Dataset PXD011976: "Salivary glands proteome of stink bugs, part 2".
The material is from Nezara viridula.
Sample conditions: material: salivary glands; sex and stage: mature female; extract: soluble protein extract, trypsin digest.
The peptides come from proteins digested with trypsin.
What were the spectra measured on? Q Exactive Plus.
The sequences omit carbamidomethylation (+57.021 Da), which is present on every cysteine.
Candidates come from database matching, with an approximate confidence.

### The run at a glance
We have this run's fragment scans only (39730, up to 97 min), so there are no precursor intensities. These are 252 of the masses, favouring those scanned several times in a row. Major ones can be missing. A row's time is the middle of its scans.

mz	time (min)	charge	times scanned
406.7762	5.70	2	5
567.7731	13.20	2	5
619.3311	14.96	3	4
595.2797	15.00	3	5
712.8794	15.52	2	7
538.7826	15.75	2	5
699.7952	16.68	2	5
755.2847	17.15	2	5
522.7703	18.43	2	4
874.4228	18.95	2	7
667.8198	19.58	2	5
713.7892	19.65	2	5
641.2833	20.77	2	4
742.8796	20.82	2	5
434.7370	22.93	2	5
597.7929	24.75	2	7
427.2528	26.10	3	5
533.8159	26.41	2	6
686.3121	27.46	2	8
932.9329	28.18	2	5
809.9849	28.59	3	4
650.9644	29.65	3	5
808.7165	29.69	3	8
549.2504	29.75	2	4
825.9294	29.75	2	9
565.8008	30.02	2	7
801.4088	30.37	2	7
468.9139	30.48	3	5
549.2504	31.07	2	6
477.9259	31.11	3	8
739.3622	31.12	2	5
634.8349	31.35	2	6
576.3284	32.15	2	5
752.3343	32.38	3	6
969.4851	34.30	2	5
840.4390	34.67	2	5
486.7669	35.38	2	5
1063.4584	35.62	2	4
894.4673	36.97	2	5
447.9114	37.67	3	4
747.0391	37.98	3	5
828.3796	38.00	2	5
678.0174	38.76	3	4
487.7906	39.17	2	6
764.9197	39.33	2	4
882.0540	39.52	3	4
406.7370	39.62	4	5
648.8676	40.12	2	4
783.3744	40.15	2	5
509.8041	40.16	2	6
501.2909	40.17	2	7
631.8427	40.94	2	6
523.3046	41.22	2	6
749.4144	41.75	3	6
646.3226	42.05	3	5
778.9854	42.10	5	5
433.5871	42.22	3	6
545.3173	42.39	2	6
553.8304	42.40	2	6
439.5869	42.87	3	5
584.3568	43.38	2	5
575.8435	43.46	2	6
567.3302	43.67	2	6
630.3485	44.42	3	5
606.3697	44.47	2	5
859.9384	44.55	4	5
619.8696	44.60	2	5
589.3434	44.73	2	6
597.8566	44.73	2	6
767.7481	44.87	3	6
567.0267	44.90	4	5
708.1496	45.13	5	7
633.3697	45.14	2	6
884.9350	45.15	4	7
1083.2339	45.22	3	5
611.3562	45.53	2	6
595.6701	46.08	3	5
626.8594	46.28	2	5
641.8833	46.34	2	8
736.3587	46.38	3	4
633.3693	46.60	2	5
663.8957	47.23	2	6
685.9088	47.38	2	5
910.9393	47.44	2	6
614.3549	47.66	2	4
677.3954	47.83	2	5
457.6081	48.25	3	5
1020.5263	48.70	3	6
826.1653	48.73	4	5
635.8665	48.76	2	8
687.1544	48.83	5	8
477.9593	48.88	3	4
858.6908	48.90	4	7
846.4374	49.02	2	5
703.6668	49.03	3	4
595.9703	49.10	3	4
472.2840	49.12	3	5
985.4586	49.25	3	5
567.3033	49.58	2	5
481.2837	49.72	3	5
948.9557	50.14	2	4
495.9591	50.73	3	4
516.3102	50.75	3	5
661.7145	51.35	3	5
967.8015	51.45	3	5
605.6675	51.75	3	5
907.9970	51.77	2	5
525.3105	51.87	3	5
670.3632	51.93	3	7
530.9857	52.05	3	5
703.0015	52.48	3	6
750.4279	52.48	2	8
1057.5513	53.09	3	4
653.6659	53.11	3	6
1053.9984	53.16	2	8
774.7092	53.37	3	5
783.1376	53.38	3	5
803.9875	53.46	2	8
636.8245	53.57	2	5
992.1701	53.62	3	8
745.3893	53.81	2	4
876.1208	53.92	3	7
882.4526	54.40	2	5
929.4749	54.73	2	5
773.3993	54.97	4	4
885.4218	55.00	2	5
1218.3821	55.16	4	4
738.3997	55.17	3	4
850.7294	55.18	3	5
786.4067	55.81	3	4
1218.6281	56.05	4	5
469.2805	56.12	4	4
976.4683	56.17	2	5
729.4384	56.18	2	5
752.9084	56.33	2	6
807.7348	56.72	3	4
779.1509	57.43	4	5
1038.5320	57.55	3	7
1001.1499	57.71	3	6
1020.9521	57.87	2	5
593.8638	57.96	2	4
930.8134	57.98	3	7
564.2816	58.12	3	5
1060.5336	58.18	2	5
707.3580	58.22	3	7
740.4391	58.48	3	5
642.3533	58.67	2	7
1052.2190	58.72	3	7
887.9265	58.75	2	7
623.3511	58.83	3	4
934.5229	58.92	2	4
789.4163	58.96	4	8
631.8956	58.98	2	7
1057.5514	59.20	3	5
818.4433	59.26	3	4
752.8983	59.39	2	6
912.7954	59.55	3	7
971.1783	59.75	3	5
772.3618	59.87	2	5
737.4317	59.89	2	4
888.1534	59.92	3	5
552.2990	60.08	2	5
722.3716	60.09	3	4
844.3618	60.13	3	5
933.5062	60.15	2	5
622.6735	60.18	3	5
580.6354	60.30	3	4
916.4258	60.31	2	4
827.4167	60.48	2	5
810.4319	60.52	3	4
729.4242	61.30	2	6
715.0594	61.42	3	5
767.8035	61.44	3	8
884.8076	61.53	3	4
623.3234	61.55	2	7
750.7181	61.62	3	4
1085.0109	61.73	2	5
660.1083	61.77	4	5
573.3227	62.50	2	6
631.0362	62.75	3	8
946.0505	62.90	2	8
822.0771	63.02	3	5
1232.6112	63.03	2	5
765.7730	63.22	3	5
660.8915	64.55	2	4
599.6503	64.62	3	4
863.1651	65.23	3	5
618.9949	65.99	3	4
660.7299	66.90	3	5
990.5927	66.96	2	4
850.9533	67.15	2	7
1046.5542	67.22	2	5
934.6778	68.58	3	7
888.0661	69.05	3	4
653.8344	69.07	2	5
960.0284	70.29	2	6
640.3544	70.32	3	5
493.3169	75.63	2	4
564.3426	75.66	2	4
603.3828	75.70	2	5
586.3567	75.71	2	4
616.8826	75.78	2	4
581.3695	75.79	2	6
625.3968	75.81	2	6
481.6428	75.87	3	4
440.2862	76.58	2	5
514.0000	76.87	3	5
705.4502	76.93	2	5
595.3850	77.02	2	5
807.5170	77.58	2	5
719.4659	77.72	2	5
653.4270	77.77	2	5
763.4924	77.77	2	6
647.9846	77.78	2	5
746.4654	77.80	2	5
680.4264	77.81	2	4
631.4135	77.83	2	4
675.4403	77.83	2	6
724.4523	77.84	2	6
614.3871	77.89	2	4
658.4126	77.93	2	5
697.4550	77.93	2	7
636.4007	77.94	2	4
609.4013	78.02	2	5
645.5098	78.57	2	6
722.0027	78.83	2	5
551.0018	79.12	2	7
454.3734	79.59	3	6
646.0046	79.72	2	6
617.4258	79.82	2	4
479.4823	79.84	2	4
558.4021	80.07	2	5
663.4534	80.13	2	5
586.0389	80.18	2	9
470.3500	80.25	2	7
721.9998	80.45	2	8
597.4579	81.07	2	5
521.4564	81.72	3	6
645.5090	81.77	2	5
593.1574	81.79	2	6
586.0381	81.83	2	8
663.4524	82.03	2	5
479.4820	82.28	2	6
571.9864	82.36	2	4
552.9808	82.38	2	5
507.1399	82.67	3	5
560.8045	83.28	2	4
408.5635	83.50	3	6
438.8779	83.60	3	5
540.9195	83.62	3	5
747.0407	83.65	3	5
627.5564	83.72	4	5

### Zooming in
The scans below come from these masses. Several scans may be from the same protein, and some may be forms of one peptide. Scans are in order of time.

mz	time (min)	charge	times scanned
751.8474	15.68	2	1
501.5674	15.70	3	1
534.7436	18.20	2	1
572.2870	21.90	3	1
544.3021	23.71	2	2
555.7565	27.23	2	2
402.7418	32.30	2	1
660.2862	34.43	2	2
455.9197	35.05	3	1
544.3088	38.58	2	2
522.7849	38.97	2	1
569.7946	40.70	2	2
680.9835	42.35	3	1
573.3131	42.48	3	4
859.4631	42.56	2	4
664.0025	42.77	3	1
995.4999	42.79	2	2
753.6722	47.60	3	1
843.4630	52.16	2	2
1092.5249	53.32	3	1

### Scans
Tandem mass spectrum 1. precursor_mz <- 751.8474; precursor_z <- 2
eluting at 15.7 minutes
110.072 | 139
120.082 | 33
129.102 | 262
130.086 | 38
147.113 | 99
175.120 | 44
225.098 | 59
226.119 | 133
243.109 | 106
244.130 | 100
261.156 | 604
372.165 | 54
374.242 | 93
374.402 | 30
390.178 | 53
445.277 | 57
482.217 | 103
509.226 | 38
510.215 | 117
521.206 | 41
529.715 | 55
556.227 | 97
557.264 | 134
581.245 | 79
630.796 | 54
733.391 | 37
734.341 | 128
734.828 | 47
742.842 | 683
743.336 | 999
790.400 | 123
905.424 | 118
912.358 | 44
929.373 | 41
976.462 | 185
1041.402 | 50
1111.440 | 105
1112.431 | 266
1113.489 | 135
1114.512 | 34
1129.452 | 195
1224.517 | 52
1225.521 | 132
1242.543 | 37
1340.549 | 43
Peaks accounted for: 110.072 = H immonium; 120.082 = F immonium; 129.102 = y1-H2O+; 130.086 = y1-NH3+; 147.113 = y1+; 225.098 = b2-H2O+; 243.109 = b2+; 244.130 = y2-NH3+; 261.156 = y2+; 372.165 = b3-H2O+; 374.242 = y3+; 390.178 = b3+; 445.277 = y4+; 509.226 = b4-H2O+; 510.215 = b4-NH3+; 521.206 = b9-NH3++; 529.715 = b9++; 556.227 = b10-H2O++; 557.264 = y10++; 581.245 = b5-NH3+; 630.796 = y11++; 742.842 = p-H2O++; 743.336 = p-NH3++; 790.400 = y7+; 905.424 = y8+; 912.358 = b8-NH3+; 929.373 = b8+; 976.462 = y9+; 1041.402 = b9-NH3+; 1111.440 = b10-H2O+; 1112.431 = b10-NH3+; 1129.452 = b10+; 1224.517 = b11-H2O+; 1225.521 = b11-NH3+; 1242.543 = b11+
Likeliest peptide: QNFHADSEEAINK
P(correct): 0.99
Runners-up: none found
From: Ferritin/DPS domain-containing protein (NEZAVI_LOCUS1854, A0A9P0H0U3)

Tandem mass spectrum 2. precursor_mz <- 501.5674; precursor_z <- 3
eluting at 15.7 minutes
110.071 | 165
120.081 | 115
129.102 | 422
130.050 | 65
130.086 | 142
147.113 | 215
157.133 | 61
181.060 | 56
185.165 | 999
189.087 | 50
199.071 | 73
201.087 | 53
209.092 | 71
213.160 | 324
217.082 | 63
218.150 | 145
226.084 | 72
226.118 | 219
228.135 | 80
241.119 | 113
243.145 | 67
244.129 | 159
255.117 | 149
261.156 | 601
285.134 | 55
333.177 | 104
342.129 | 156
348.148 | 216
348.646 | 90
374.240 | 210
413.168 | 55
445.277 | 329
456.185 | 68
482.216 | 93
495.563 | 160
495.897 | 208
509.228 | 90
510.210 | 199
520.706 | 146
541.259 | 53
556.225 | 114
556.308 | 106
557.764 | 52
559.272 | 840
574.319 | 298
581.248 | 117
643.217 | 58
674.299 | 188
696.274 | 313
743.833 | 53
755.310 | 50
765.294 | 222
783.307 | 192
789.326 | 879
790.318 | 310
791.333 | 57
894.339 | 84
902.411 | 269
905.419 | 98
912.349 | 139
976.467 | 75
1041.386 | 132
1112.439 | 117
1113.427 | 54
The same neutral mass as scan 1, at another charge and at about the same time. Recurring here: scan 1's y1+, y2+, y3+, y4+, y8+ and y9+.
Peaks accounted for: 110.071 = H immonium; 120.081 = F immonium; 129.102 = y1-H2O+; 130.086 = y1-NH3+; 147.113 = y1+; 189.087 = int. SE-CO; 199.071 = int. SE-H2O; 201.087 = int. EA; 217.082 = int. SE; 226.084 = b2-NH3+; 228.135 = int. IN; 243.145 = y2-H2O+; 244.129 = y2-NH3+; 255.117 = b4-H2O++; 261.156 = y2+; 285.134 = int. FH; 348.148 = b6-H2O++; 374.240 = y3+; 445.277 = y4+; 456.185 = b8-H2O++; 495.563 = p-H2O+++; 495.897 = p-H2O+++ 13C; 509.228 = b4-H2O+; 510.210 = b4-NH3+; 520.706 = b9-H2O++; 556.225 = b10-H2O++; 556.308 = y5-H2O+; 574.319 = y5+; 581.248 = b5-NH3+; 696.274 = b6-NH3+; 783.307 = b7-NH3+; 905.419 = y8+; 912.349 = b8-NH3+; 976.467 = y9+; 1041.386 = b9-NH3+
Likeliest peptide: QNFHADSEEAINK
P(correct): 0.99
Runners-up: none found
From: Ferritin/DPS domain-containing protein (NEZAVI_LOCUS1854, A0A9P0H0U3)
Likely co-fragmented peptide: VLDDPEDAK, 2+, precursor 501.24. Ions: 213.160 = b2+; 218.150 = y2+; 333.177 = y3+; 559.272 = y5+; 674.299 = y6+; 789.326 = y7+; 902.411 = y8+

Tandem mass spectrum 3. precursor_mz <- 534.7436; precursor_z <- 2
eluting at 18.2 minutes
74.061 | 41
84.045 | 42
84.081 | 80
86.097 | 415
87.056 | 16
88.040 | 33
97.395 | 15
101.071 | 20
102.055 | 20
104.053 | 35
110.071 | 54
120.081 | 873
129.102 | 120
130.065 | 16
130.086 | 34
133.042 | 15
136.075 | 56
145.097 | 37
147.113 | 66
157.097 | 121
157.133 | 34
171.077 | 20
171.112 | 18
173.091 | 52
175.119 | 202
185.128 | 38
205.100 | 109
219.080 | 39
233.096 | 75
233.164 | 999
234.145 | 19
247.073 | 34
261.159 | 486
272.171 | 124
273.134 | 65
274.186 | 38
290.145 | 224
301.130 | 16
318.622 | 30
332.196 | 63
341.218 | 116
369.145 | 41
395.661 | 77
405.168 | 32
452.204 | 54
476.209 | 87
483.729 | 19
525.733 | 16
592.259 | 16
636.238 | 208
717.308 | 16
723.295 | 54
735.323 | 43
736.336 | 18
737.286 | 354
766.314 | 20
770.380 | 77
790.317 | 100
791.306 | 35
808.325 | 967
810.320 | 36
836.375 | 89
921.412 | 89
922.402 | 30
Peaks accounted for: 74.061 = T immonium; 86.097 = L/I immonium; 88.040 = D immonium; 120.081 = F immonium; 133.042 = C(cam) immonium; 145.097 = int. AT-CO; 157.133 = int. LA-CO; 173.091 = int. AT; 175.119 = y1+; 185.128 = int. LA; 233.164 = a2+; 261.159 = b2+; 290.145 = y2+; 318.622 = y5++; 332.196 = b3+; 369.145 = y6++; 395.661 = y7-H2O++; 405.168 = y3+; 452.204 = y8-H2O++; 476.209 = y4+; 525.733 = p-H2O++; 636.238 = y5+; 737.286 = y6+; 790.317 = y7-H2O+; 808.325 = y7+; 921.412 = y8+
Likeliest peptide: FLATCADDR
P(correct): 0.99
Runners-up: none found
From: Transducin beta-like protein 2 (NEZAVI_LOCUS12476, A0A9P0MTI6)

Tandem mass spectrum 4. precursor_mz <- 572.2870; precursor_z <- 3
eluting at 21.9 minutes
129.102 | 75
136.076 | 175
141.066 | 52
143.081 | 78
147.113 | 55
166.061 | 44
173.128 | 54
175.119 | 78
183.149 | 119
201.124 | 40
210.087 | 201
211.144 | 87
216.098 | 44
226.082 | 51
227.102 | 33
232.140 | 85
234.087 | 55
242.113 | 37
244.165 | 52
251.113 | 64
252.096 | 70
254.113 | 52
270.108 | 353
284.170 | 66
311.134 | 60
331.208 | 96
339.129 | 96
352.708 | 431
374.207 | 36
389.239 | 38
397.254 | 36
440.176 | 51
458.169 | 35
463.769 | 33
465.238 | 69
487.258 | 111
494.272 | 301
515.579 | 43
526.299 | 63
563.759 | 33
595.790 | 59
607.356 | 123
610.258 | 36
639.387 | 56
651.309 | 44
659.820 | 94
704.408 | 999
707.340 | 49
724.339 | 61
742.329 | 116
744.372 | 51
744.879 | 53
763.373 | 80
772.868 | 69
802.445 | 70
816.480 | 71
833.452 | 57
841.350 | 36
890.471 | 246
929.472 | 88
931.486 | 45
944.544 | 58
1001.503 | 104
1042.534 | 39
Peaks accounted for: 129.102 = a2+; 136.076 = Y immonium; 147.113 = y1+; 284.170 = y2+; 397.254 = y3+; 526.299 = y4+; 639.387 = y5+; 707.340 = y11-NH3++; 802.445 = y6+; 931.486 = y7+; 1042.534 = y8-H2O+
Likeliest peptide: VGQQQNEEYLELHK
P(correct): 0.90
Runners-up: none found
From: Uncharacterized protein (NEZAVI_LOCUS5635, A0A9P0H1D3)

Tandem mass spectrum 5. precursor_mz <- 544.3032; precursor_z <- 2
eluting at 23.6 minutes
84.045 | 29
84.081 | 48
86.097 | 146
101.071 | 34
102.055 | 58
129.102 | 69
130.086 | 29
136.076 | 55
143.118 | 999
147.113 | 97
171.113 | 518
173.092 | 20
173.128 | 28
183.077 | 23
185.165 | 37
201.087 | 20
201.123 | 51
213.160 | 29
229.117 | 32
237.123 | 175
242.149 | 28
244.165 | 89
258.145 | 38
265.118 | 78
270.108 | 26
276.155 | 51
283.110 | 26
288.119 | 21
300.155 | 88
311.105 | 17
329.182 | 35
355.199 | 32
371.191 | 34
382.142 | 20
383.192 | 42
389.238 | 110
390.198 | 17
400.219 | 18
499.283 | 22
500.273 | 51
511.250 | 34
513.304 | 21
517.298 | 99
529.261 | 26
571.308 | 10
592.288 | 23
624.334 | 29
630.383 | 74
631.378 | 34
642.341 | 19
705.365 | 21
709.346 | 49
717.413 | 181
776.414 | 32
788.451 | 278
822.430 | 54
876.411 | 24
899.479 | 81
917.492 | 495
Peaks accounted for: 84.045 = E-H2O immonium; 84.081 = K-NH3 immonium; 86.097 = L/I immonium; 101.071 = Q immonium; 102.055 = E immonium; 129.102 = y1-H2O+; 130.086 = y1-NH3+; 143.118 = a2+; 147.113 = y1+; 171.113 = b2+; 173.092 = int. EA-CO; 173.128 = int. SL-CO; 183.077 = int. EA-H2O; 201.087 = int. EA; 201.123 = int. SL; 229.117 = int. VE; 242.149 = int. LQ; 258.145 = y2-H2O+; 270.108 = int. EAS-H2O; 276.155 = y2+; 288.119 = int. EAS; 300.155 = b3+; 329.182 = int. SLQ; 371.191 = b4+; 389.238 = y3+; 400.219 = int. ASLQ; 499.283 = y4-H2O+; 500.273 = y4-NH3+; 517.298 = y4+; 571.308 = b6+; 630.383 = y5+; 717.413 = y6+; 788.451 = y7+; 899.479 = y8-H2O+; 917.492 = y8+
Likeliest peptide: AVEASLQLEK
P(correct): 0.99
Runners-up: none found
From: Ferritin/DPS domain-containing protein (NEZAVI_LOCUS1854, A0A9P0H0U3)

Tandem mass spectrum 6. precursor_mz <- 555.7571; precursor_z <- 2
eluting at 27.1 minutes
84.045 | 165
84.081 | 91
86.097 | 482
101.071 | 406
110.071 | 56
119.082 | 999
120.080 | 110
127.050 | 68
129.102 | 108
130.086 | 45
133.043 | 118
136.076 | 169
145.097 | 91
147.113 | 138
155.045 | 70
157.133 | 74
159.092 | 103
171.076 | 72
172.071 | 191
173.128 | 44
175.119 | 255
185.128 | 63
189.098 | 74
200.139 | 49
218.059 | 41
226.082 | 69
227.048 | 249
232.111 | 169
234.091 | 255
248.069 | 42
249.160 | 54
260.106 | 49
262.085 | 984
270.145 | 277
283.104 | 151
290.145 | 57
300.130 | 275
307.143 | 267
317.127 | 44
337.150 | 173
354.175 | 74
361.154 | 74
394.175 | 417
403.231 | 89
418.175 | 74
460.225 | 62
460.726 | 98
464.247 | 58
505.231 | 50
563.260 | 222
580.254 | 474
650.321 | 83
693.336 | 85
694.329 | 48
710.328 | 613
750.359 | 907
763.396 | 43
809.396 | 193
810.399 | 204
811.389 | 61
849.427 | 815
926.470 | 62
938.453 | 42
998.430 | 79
Peaks accounted for: 84.081 = K-NH3 immonium; 86.097 = L/I immonium; 129.102 = y1-H2O+; 130.086 = y1-NH3+; 133.043 = C(cam) immonium; 147.113 = y1+; 159.092 = W immonium; 232.111 = int. CV-CO; 234.091 = a2+; 248.069 = int. SC; 260.106 = int. CV; 262.085 = b2+; 307.143 = y2+; 317.127 = int. CVG; 361.154 = b3+; 394.175 = y3+; 418.175 = b4+; 505.231 = y8++; 580.254 = y4+; 693.336 = y5+; 750.359 = y6+; 849.427 = y7+
Likeliest peptide: TCVGIWSCK
P(correct): 0.99
Runners-up: none found
From: 60S ribosomal protein L37a (NEZAVI_LOCUS9431, A0A9P0HE27)

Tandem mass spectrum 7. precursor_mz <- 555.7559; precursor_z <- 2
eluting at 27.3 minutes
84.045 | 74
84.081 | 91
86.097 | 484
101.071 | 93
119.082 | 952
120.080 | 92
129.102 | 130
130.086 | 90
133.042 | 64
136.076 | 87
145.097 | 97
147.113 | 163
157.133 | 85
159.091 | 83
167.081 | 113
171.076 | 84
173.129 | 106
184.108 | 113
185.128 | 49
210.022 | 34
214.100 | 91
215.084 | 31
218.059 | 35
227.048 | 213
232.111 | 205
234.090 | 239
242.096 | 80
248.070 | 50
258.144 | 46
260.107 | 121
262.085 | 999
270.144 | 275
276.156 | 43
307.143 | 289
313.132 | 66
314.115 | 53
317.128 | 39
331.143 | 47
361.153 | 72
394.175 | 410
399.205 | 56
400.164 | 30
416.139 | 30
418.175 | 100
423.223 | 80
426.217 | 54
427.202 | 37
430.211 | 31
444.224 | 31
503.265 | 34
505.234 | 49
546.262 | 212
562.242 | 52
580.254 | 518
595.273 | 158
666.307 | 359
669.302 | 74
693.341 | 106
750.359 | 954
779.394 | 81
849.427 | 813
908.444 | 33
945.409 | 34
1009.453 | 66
Same precursor as scan 6 and at about the same time. The peaks in common include that scan's y1+, y2+, y3+, y4+, y5+, y6+, y7+ and y8++.
Peaks accounted for: 84.081 = K-NH3 immonium; 86.097 = L/I immonium; 129.102 = y1-H2O+; 130.086 = y1-NH3+; 133.042 = C(cam) immonium; 147.113 = y1+; 159.091 = W immonium; 232.111 = int. CV-CO; 234.090 = a2+; 248.070 = int. SC; 260.107 = int. CV; 262.085 = b2+; 307.143 = y2+; 317.128 = int. CVG; 361.153 = b3+; 394.175 = y3+; 400.164 = b4-H2O+; 418.175 = b4+; 430.211 = int. CVGI; 444.224 = int. GIWS; 505.234 = y8++; 562.242 = y4-H2O+; 580.254 = y4+; 693.341 = y5+; 750.359 = y6+; 849.427 = y7+; 1009.453 = y8+
Likeliest peptide: TCVGIWSCK
P(correct): 0.99
Runners-up: none found
From: 60S ribosomal protein L37a (NEZAVI_LOCUS9431, A0A9P0HE27)

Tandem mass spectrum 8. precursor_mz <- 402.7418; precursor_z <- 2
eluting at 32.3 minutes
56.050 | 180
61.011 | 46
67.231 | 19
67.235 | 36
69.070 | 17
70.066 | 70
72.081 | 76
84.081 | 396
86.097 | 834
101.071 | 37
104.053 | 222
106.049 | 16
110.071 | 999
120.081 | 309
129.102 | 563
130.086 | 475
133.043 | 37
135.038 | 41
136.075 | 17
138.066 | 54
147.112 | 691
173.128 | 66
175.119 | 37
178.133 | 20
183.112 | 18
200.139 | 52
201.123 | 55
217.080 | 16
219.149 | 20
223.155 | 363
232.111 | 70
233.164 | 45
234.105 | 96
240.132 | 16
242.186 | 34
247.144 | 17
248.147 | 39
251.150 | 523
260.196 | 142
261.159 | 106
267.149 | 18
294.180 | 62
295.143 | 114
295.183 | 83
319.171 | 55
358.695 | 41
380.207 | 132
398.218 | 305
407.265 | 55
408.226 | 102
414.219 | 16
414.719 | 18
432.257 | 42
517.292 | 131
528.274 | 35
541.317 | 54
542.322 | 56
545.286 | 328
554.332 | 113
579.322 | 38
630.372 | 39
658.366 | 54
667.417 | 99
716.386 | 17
Peaks accounted for: no assignments
Likeliest peptide: none found

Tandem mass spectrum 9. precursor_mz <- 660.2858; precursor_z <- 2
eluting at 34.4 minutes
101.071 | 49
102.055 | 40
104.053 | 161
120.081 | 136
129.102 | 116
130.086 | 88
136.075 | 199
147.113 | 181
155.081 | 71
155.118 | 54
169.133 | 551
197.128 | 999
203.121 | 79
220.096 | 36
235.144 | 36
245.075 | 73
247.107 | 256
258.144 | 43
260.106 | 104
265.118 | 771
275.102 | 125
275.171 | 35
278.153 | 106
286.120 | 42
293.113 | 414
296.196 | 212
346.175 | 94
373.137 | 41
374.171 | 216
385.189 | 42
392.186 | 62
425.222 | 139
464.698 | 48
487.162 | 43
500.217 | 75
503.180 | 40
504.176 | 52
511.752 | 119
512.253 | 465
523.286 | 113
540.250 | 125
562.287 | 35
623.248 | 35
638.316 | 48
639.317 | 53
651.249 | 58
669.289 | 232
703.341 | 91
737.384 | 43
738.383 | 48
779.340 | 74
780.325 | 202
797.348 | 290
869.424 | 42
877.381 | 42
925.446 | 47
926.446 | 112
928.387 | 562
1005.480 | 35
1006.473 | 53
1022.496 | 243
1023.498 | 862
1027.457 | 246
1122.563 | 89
Peaks accounted for: 101.071 = Q immonium; 102.055 = a1+; 104.053 = M immonium; 120.081 = F immonium; 129.102 = y1-H2O+; 130.086 = y1-NH3+; 136.075 = Y immonium; 147.113 = y1+; 245.075 = int. ED; 260.106 = int. MQ; 265.118 = a2+; 275.102 = b2-H2O+; 278.153 = y2+; 293.113 = b2+; 373.137 = int. QED; 374.171 = b3-H2O+; 425.222 = y3+; 464.698 = y7++; 504.176 = int. MQED; 540.250 = y4+; 669.289 = y5+; 779.340 = y6-H2O+; 780.325 = b6+; 797.348 = y6+; 928.387 = y7+; 1027.457 = y8+
Likeliest peptide: EYVMQEDFMK
P(correct): 0.99
Runners-up: none found
From: AAA+ ATPase domain-containing protein (NEZAVI_LOCUS6399, A0A9P0H6L8)
Likely co-fragmented peptide: VPVPGMVDTFQK, 2+, precursor 659.35. Ions: 197.128 = b2+; 275.171 = y2+; 296.196 = b3+; 523.286 = y4+; 638.316 = y5+; 737.384 = y6+; 925.446 = y8+; 1022.496 = y9+

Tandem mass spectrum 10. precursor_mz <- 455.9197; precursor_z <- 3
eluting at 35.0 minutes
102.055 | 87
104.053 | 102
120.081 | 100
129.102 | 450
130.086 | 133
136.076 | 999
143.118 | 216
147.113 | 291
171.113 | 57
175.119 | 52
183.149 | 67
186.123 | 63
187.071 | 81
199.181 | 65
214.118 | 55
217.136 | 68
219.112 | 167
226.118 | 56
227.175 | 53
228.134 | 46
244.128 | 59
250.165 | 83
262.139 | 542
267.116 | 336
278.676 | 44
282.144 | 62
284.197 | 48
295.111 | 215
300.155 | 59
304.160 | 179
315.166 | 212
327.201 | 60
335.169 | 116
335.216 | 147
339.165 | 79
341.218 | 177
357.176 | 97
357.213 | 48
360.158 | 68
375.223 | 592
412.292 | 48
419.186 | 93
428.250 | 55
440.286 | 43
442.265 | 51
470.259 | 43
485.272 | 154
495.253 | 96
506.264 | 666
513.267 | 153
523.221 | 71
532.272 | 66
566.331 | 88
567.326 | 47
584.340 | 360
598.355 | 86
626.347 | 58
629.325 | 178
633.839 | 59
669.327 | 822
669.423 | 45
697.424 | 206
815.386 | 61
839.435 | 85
Peaks accounted for: 102.055 = E immonium; 104.053 = M immonium; 129.102 = y1-H2O+; 130.086 = y1-NH3+; 136.076 = Y immonium; 143.118 = int. GL-CO; 147.113 = y1+; 171.113 = int. GL; 187.071 = int. EG; 228.134 = int. GLG; 244.128 = y2-H2O+; 262.139 = y2+; 267.116 = int. YM-CO; 282.144 = int. EGL-H2O; 284.197 = int. LGI; 295.111 = int. YM; 300.155 = int. EGL; 315.166 = int. KEG; 335.169 = y5++; 341.218 = int. GLGI; 357.176 = int. EGLG; 357.213 = b3+; 360.158 = int. MLD; 375.223 = y3+; 428.250 = int. KEGL; 506.264 = y4+; 523.221 = int. YMLD; 566.331 = b6-H2O+; 584.340 = b6+; 633.839 = y11++; 669.327 = y5+; 697.424 = b7+; 839.435 = y7+
Likeliest peptide: VKEGLGIYMLDK
P(correct): 0.99
Runners-up: none found
From: Ferritin/DPS domain-containing protein (NEZAVI_LOCUS1854, A0A9P0H0U3)

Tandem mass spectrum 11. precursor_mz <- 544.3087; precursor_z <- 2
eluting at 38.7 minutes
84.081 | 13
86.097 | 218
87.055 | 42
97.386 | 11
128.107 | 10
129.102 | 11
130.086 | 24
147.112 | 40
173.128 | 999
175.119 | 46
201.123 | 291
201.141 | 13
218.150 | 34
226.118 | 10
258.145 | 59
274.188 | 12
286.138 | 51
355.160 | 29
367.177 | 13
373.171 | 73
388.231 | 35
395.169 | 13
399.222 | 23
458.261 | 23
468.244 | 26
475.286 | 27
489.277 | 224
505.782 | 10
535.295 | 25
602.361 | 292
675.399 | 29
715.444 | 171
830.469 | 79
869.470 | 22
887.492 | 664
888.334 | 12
Peaks accounted for: 86.097 = L/I immonium; 87.055 = N immonium; 173.128 = a2+; 175.119 = y1+; 201.123 = b2+; 258.145 = b3+; 274.188 = y2+; 286.138 = int. LGD; 355.160 = b4-H2O+; 373.171 = b4+; 388.231 = y3+; 399.222 = int. LGDL; 468.244 = b5-H2O+; 489.277 = y4+; 602.361 = y5+; 715.444 = y6+; 830.469 = y7+; 887.492 = y8+
Likeliest peptide: SLGDLLTNVR
P(correct): 0.99
Runners-up: none found
From: Ferritin/DPS domain-containing protein (NEZAVI_LOCUS1854, A0A9P0H0U3)

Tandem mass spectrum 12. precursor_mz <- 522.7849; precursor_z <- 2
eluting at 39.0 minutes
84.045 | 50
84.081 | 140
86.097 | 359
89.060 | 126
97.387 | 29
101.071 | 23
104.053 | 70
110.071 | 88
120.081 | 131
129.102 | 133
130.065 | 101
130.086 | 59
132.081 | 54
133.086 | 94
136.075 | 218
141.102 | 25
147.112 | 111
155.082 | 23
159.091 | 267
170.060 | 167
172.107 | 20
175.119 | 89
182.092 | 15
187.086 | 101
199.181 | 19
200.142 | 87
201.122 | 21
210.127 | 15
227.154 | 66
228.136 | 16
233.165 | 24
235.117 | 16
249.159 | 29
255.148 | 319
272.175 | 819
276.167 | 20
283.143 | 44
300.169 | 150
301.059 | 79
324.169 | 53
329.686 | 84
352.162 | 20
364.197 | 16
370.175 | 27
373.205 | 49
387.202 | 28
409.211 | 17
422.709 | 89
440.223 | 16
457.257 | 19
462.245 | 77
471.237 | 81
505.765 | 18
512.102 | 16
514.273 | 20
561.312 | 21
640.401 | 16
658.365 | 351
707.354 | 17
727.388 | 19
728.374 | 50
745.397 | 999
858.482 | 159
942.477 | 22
Peaks accounted for: 86.097 = L/I immonium; 159.091 = W immonium; 175.119 = y1+; 201.122 = int. IS; 272.175 = a2+; 276.167 = y2+; 300.169 = b2+; 329.686 = y5++; 364.197 = y6-H2O++; 373.205 = y6++; 387.202 = b3+; 462.245 = y3+; 514.273 = p-NH3++; 561.312 = y4+; 658.365 = y5+; 727.388 = y6-H2O+; 728.374 = y6-NH3+; 745.397 = y6+; 858.482 = y7+
Likeliest peptide: WISPVWTR
P(correct): 0.99
Runners-up: none found
From: Uncharacterized protein (NEZAVI_LOCUS5635, A0A9P0H1D3)

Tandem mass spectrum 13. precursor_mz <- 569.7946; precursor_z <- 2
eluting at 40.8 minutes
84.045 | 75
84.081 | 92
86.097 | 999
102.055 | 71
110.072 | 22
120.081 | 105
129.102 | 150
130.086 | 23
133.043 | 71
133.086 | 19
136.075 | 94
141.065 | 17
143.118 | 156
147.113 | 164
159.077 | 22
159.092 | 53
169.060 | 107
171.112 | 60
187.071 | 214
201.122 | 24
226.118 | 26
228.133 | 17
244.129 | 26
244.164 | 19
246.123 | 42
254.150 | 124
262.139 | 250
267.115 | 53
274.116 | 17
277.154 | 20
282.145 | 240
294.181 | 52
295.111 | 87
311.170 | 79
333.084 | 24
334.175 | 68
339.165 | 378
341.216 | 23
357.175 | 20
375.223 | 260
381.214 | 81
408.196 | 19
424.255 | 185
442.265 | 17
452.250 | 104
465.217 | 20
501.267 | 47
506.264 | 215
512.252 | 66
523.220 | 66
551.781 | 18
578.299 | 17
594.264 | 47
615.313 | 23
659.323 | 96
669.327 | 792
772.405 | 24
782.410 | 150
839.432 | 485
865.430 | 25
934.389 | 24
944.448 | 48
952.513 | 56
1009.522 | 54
Relative to scan 10, the neutral mass is about 227.16 Da lighter. The peaks in common include that scan's y1+, y2+, y3+, y4+, y5+ and y7+. Shifted by that mass: scan 10's b6+ to 357.175 (b4+ here).
Peaks accounted for: 84.045 = E-H2O immonium; 84.081 = K-NH3 immonium; 86.097 = L/I immonium; 102.055 = a1+; 129.102 = y1-H2O+; 130.086 = y1-NH3+; 136.075 = Y immonium; 143.118 = int. GL-CO; 147.113 = y1+; 159.077 = a2+; 169.060 = b2-H2O+; 171.112 = int. GL; 187.071 = b2+; 228.133 = int. GLG; 244.129 = y2-H2O+; 262.139 = y2+; 267.115 = int. YM-CO; 277.154 = int. IY; 282.145 = b3-H2O+; 295.111 = int. YM; 334.175 = int. GIY; 339.165 = b4-H2O+; 341.216 = int. GLGI; 357.175 = b4+; 375.223 = y3+; 408.196 = int. IYM; 452.250 = b5-H2O+; 465.217 = int. GIYM; 506.264 = y4+; 523.220 = int. YMLD; 615.313 = b6-H2O+; 669.327 = y5+; 782.410 = y6+; 839.432 = y7+; 952.513 = y8+
Likeliest peptide: EGLGIYMLDK
P(correct): 0.99
Runners-up: none found
From: Ferritin/DPS domain-containing protein (NEZAVI_LOCUS1854, A0A9P0H0U3)

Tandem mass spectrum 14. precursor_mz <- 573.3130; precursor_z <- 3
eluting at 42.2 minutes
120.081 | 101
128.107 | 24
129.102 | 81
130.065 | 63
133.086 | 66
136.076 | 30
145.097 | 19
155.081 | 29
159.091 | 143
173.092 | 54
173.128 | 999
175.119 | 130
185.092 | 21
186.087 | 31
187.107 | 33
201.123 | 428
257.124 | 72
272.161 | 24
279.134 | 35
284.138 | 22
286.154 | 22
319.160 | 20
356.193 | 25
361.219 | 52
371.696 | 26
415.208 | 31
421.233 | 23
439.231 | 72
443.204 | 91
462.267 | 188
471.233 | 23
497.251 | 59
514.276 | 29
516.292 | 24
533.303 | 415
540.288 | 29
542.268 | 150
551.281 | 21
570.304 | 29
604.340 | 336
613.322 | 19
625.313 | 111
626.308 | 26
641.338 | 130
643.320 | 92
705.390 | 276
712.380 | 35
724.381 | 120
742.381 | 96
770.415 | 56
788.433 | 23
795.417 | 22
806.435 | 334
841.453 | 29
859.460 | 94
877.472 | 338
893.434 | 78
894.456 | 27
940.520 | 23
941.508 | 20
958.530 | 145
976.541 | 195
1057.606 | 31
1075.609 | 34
Peaks accounted for: 145.097 = int. AT-CO; 155.081 = int. AT-H2O; 159.091 = W immonium; 173.092 = int. AT; 173.128 = a2+; 175.119 = y1+; 186.087 = int. AGG; 187.107 = int. SV; 201.123 = b2+; 257.124 = int. AGGA; 272.161 = b3+; 286.154 = int. WV; 361.219 = y3+; 439.231 = b6-H2O+; 462.267 = y4+; 533.303 = y5+; 604.340 = y6+; 625.313 = b7-H2O+; 643.320 = b7+; 705.390 = y7+; 724.381 = b8-H2O+; 742.381 = b8+; 806.435 = y8+; 841.453 = b9+; 859.460 = y9-H2O+; 877.472 = y9+; 958.530 = y10-H2O+; 976.541 = y10+; 1057.606 = y11-H2O+; 1075.609 = y11+
Likeliest peptide: TVAGGAWVVATTAATSVR
P(correct): 0.99
Runners-up: none found
From: 60S ribosomal protein L37a (NEZAVI_LOCUS9431, A0A9P0HE27)

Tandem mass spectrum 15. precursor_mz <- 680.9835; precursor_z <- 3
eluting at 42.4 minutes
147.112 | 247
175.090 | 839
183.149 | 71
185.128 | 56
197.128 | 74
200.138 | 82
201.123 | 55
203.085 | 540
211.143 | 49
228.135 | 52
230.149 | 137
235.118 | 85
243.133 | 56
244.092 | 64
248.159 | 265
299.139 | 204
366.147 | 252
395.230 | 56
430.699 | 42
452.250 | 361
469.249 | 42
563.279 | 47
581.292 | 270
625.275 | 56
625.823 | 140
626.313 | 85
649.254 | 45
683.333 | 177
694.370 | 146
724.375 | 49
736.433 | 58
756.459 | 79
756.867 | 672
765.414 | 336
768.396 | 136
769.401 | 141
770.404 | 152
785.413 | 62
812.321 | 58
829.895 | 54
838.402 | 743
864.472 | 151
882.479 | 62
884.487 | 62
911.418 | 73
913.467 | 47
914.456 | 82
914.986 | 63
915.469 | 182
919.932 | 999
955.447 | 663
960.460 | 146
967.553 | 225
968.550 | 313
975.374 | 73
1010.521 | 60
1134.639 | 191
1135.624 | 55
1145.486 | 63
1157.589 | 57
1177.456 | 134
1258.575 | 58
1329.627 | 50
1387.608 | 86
Peaks accounted for: 147.112 = y1+; 175.090 = a2+; 185.128 = int. AL; 203.085 = b2+; 230.149 = y2-H2O+; 243.133 = int. LE; 248.159 = y2+; 366.147 = b3+; 395.230 = y3+; 452.250 = y4+; 563.279 = y5-H2O+; 581.292 = y5+; 625.823 = y11++; 683.333 = y12++; 694.370 = y6+; 756.867 = y13++; 765.414 = y7+; 829.895 = y14-NH3++; 838.402 = y14++; 864.472 = y8+; 911.418 = y15-NH3++; 919.932 = y15++; 955.447 = y16++; 1177.456 = b9+
Likeliest peptide: MAYYFDRDDVALEGFTK
P(correct): 0.99
Runners-up: none found
From: Ferritin/DPS domain-containing protein (NEZAVI_LOCUS1854, A0A9P0H0U3)

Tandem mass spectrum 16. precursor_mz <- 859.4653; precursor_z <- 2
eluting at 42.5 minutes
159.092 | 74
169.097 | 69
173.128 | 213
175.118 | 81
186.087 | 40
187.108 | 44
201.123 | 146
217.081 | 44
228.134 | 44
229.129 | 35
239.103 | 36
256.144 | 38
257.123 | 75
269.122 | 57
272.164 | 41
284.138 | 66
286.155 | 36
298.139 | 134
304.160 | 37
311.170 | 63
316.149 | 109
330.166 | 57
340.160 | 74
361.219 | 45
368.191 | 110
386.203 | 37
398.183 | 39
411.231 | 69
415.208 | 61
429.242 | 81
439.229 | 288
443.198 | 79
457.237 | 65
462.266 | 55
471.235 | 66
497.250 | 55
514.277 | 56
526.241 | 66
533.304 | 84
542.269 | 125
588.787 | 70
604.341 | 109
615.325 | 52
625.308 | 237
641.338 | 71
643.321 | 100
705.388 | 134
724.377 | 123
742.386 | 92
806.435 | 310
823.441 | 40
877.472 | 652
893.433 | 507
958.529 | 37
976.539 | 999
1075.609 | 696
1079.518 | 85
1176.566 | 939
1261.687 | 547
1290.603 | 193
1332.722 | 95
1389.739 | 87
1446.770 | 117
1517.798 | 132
The same neutral mass as scan 14, in a different charge state and at about the same time. The peaks in common include that scan's y4+, y5+, y6+, y7+, y8+, y9+, y10+ and y11+.
Peaks accounted for: 159.092 = W immonium; 173.128 = a2+; 175.118 = y1+; 186.087 = int. AGG; 201.123 = b2+; 228.134 = int. VAG; 257.123 = int. AGGA; 286.155 = int. WV; 311.170 = b4-H2O+; 361.219 = y3+; 368.191 = b5-H2O+; 386.203 = b5+; 429.242 = a6+; 439.229 = b6-H2O+; 457.237 = b6+; 462.266 = y4+; 533.304 = y5+; 604.341 = y6+; 615.325 = a7+; 625.308 = b7-H2O+; 643.321 = b7+; 705.388 = y7+; 724.377 = b8-H2O+; 742.386 = b8+; 806.435 = y8+; 823.441 = b9-H2O+; 877.472 = y9+; 958.529 = y10-H2O+; 976.539 = y10+; 1075.609 = y11+; 1261.687 = y12+; 1332.722 = y13+; 1389.739 = y14+; 1446.770 = y15+; 1517.798 = y16+
Likeliest peptide: TVAGGAWVVATTAATSVR
P(correct): 0.99
Runners-up: none found
From: 60S ribosomal protein L37a (NEZAVI_LOCUS9431, A0A9P0HE27)
Likely co-fragmented peptide: VSELNPWPSYIEER, 2+, precursor 859.92. Ions: 187.108 = b2+; 304.160 = y2+; 316.149 = b3+; 893.433 = y7+; 1079.518 = y8+; 1176.566 = y9+; 1290.603 = y10+

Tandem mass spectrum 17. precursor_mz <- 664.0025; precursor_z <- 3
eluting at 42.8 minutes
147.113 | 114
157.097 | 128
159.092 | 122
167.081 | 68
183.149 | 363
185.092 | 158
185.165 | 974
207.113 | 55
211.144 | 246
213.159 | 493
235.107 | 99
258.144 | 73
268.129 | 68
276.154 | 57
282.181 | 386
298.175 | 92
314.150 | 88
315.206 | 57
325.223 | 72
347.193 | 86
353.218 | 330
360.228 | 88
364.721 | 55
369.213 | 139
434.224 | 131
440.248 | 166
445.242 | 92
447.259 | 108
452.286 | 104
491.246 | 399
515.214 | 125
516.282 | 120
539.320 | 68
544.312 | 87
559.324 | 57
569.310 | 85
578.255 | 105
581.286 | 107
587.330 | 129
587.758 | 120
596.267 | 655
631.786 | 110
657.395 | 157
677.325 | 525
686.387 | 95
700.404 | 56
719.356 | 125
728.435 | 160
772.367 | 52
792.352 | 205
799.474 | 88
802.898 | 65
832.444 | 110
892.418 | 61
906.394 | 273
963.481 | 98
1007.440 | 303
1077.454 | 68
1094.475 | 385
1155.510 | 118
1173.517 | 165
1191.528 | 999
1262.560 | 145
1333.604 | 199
Peaks accounted for: 147.113 = y1+; 157.097 = int. SP-CO; 159.092 = W immonium; 167.081 = int. SP-H2O; 183.149 = int. PI-CO; 185.092 = int. SP; 185.165 = a2+; 207.113 = int. FS-CO; 211.144 = int. PI; 213.159 = b2+; 235.107 = int. FS; 258.144 = y2-H2O+; 276.154 = y2+; 282.181 = int. PIA; 298.175 = int. SPI; 347.193 = y3+; 353.218 = int. PIAA; 360.228 = b3+; 369.213 = int. SPIA; 434.224 = y4+; 445.242 = int. IFSP; 447.259 = b4+; 491.246 = y5+; 544.312 = b5+; 587.758 = y11-NH3++; 596.267 = y11++; 631.786 = y12++; 657.395 = b6+; 677.325 = y6+; 728.435 = b7+; 772.367 = y15++; 792.352 = y7+; 799.474 = b8+; 906.394 = y8+; 1007.440 = y9+; 1077.454 = y10-NH3+; 1094.475 = y10+; 1173.517 = y11-H2O+; 1191.528 = y11+; 1262.560 = y12+; 1333.604 = y13+
Likeliest peptide: VIFSPIAAPSTNDWGSAEK
P(correct): 0.99
Runners-up: none found
From: Ferritin/DPS domain-containing protein (NEZAVI_LOCUS1854, A0A9P0H0U3)
Likely co-fragmented peptide: YSHYDLIHMIGGIESEK, 3+, precursor 664.66. Ions: 719.356 = y7+; 832.444 = y8+; 892.418 = b7+; 963.481 = y9+

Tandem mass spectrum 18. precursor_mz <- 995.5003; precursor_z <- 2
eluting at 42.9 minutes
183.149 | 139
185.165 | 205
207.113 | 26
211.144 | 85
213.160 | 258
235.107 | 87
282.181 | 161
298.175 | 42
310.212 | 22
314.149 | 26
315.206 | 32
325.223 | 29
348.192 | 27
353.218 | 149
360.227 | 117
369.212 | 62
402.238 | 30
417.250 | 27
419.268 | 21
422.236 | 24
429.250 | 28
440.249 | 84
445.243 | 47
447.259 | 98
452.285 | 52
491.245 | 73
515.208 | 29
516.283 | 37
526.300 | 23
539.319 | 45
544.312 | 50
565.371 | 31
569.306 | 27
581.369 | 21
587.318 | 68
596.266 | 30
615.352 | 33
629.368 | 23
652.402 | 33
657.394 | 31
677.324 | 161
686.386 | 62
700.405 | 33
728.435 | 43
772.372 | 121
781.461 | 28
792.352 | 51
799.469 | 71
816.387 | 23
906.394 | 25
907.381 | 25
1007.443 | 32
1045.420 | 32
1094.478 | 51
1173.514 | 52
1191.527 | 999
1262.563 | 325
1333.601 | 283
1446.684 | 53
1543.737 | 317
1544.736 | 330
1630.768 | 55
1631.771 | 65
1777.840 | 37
The same neutral mass as scan 17, at another charge and at about the same time. Shared peaks include that scan's y8+, y9+, y10+, y11+, y11++, y12+, y13+ and y15++.
Peaks accounted for: 183.149 = int. PI-CO; 185.165 = a2+; 207.113 = int. FS-CO; 211.144 = int. PI; 213.160 = b2+; 235.107 = int. FS; 282.181 = int. PIA; 298.175 = int. SPI; 348.192 = int. IFS; 353.218 = int. PIAA; 360.227 = b3+; 369.212 = int. SPIA; 429.250 = b4-H2O+; 445.243 = int. IFSP; 447.259 = b4+; 491.245 = y5+; 515.208 = int. PSTND; 526.300 = b5-H2O+; 544.312 = b5+; 596.266 = y11++; 657.394 = b6+; 677.324 = y6+; 728.435 = b7+; 772.372 = y15++; 781.461 = b8-H2O+; 792.352 = y7+; 799.469 = b8+; 906.394 = y8+; 1007.443 = y9+; 1094.478 = y10+; 1173.514 = y11-H2O+; 1191.527 = y11+; 1262.563 = y12+; 1333.601 = y13+; 1446.684 = y14+; 1543.737 = y15+; 1544.736 = y15+ 13C; 1630.768 = y16+; 1631.771 = y16+ 13C; 1777.840 = y17+
Likeliest peptide: VIFSPIAAPSTNDWGSAEK
P(correct): 0.99
Runners-up: none found
From: Ferritin/DPS domain-containing protein (NEZAVI_LOCUS1854, A0A9P0H0U3)

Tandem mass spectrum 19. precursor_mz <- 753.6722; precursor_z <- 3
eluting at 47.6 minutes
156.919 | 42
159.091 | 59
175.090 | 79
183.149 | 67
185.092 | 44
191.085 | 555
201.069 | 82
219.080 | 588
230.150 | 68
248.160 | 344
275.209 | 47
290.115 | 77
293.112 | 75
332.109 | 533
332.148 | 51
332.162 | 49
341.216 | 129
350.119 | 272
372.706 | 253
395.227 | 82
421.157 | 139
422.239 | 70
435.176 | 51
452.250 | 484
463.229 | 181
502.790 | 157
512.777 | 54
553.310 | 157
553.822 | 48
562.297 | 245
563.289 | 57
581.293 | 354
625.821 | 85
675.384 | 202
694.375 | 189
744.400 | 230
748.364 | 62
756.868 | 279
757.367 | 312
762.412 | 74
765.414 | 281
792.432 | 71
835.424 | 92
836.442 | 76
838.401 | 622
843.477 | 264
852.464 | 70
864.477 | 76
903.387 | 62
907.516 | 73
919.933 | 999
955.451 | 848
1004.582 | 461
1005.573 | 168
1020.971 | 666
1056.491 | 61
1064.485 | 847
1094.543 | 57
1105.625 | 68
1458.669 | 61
Against scan 15, this peptide measures about 218.07 Da heavier. The peaks in common include scan 15's y6+, y7+, y8+, y11++, y13++, y14++, y15++ and y16++. Shifted by that mass: that scan's b2+ to 421.157 (b4+ here).
Peaks accounted for: 191.085 = a2+; 201.069 = b2-H2O+; 219.080 = b2+; 230.150 = y2-H2O+; 248.160 = y2+; 290.115 = int. SMA; 332.109 = b3-H2O+; 350.119 = b3+; 395.227 = y3+; 421.157 = b4+; 452.250 = y4+; 581.293 = y5+; 625.821 = y11++; 694.375 = y6+; 756.868 = y13++; 757.367 = y13++ 13C; 765.414 = y7+; 838.401 = y14++; 864.477 = y8+; 919.933 = y15++; 955.451 = y16++; 1020.971 = y17++; 1064.485 = y18++; 1094.543 = y10+
Likeliest peptide: MSMAYYFDRDDVALEGFTK
P(correct): 0.99
Runners-up: none found
From: Ferritin/DPS domain-containing protein (NEZAVI_LOCUS1854, A0A9P0H0U3)

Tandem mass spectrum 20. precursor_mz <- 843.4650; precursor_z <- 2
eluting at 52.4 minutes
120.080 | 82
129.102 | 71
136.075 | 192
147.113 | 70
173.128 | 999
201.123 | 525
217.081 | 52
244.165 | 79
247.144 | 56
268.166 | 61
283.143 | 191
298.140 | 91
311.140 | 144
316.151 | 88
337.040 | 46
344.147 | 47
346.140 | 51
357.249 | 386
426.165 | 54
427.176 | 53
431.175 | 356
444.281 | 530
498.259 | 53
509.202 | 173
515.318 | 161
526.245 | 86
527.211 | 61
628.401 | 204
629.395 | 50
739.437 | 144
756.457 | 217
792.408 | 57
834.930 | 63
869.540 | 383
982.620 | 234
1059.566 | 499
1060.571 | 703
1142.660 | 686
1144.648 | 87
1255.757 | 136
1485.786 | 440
Peaks accounted for: no assignments
Likeliest peptide: no reliable match

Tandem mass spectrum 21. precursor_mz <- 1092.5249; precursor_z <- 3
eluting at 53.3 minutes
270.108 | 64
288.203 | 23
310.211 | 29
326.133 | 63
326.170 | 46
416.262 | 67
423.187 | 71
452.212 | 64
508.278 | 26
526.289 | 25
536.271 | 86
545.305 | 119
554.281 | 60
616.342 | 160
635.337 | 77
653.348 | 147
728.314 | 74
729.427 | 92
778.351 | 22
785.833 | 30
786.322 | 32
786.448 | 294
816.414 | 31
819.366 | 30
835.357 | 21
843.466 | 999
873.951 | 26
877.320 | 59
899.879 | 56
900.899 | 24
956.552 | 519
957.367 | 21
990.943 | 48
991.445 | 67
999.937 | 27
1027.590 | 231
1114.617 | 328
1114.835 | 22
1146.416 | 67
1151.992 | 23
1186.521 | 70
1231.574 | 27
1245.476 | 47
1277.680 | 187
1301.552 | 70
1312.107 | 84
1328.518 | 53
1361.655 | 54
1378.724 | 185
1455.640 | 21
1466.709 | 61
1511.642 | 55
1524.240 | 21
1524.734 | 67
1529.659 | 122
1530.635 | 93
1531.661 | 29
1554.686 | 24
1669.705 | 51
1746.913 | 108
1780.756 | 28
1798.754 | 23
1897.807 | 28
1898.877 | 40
Peaks accounted for: 270.108 = int. DPG; 288.203 = y2+; 310.211 = int. PLV; 326.133 = b3-H2O+; 326.170 = int. DPL; 416.262 = y3+; 423.187 = b4-H2O+; 526.289 = a5+; 536.271 = b5-H2O+; 545.305 = y4+; 554.281 = b5+; 616.342 = y5+; 635.337 = b6-H2O+; 653.348 = b6+; 729.427 = y6+; 786.448 = y7+; 816.414 = b7+; 843.466 = y8+; 873.951 = y17++; 899.879 = b16++; 956.552 = y9+; 990.943 = b18-H2O++; 991.445 = b18-H2O++ 13C; 999.937 = b18++; 1027.590 = y10+; 1114.617 = y11+; 1151.992 = b21-NH3++; 1277.680 = y12+; 1312.107 = y24++; 1361.655 = y25++; 1378.724 = y13+; 1466.709 = y27++; 1511.642 = b13-H2O+; 1524.240 = y28++; 1524.734 = y28++ 13C; 1529.659 = b13+; 1746.913 = y17+; 1780.756 = b16-H2O+; 1798.754 = b16+; 1897.807 = b17+
Likeliest peptide: EVDPLVYNMSHEDPGDVTYSAIGGLAEQIR
P(correct): 0.99
Runners-up: none found
From: AAA+ ATPase domain-containing protein (NEZAVI_LOCUS6399, A0A9P0H6L8)

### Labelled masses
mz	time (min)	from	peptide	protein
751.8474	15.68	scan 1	QNFHADSEEAINK	Ferritin/DPS domain-containing protein (A0A9P0H0U3)
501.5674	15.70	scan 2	QNFHADSEEAINK	Ferritin/DPS domain-containing protein (A0A9P0H0U3)
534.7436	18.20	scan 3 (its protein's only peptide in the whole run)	FLATCADDR	Transducin beta-like protein 2 (A0A9P0MTI6) (rests on one peptide)
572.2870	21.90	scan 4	VGQQQNEEYLELHK	Uncharacterized protein (A0A9P0H1D3)
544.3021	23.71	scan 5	AVEASLQLEK	Ferritin/DPS domain-containing protein (A0A9P0H0U3)
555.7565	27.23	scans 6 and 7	TCVGIWSCK	60S ribosomal protein L37a (A0A9P0HE27)
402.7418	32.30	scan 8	unknown	-
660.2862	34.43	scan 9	EYVMQEDFMK	AAA+ ATPase domain-containing protein (A0A9P0H6L8)
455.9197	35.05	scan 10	VKEGLGIYMLDK	Ferritin/DPS domain-containing protein (A0A9P0H0U3)
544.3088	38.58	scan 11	SLGDLLTNVR	Ferritin/DPS domain-containing protein (A0A9P0H0U3)
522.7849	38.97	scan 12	WISPVWTR	Uncharacterized protein (A0A9P0H1D3)
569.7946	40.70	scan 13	EGLGIYMLDK	Ferritin/DPS domain-containing protein (A0A9P0H0U3)
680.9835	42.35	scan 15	MAYYFDRDDVALEGFTK	Ferritin/DPS domain-containing protein (A0A9P0H0U3)
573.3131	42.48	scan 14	TVAGGAWVVATTAATSVR	60S ribosomal protein L37a (A0A9P0HE27)
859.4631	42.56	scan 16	TVAGGAWVVATTAATSVR	60S ribosomal protein L37a (A0A9P0HE27)
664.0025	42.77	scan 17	VIFSPIAAPSTNDWGSAEK	Ferritin/DPS domain-containing protein (A0A9P0H0U3)
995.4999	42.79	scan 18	VIFSPIAAPSTNDWGSAEK	Ferritin/DPS domain-containing protein (A0A9P0H0U3)
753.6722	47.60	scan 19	MSMAYYFDRDDVALEGFTK	Ferritin/DPS domain-containing protein (A0A9P0H0U3)
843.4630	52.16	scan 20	unknown	-
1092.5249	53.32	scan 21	EVDPLVYNMSHEDPGDVTYSAIGGLAEQIR	AAA+ ATPase domain-containing protein (A0A9P0H6L8)

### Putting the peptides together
- Scans 1, 2, 5, 10, 11, 13, 15, 17, 18 and 19: 8 peptides of Ferritin/DPS domain-containing protein (NEZAVI_LOCUS1854, A0A9P0H0U3). These scans cover residues 8-20, 33-51, 78-106, 145-154 and 156-167 of its 172 residues.
- Scans 4 and 12: 2 peptides of Uncharacterized protein (NEZAVI_LOCUS5635, A0A9P0H1D3). These scans cover residues 68-75 and 103-116 of its 121 residues.
- Scans 6, 7, 14 and 16: 2 peptides of 60S ribosomal protein L37a (NEZAVI_LOCUS9431, A0A9P0HE27). These scans cover residues 50-58 and 63-80 of its 92 residues.
- Scans 9 and 21: 2 peptides of AAA+ ATPase domain-containing protein (NEZAVI_LOCUS6399, A0A9P0H6L8). These scans cover residues 120-149 and 366-375 of its 395 residues.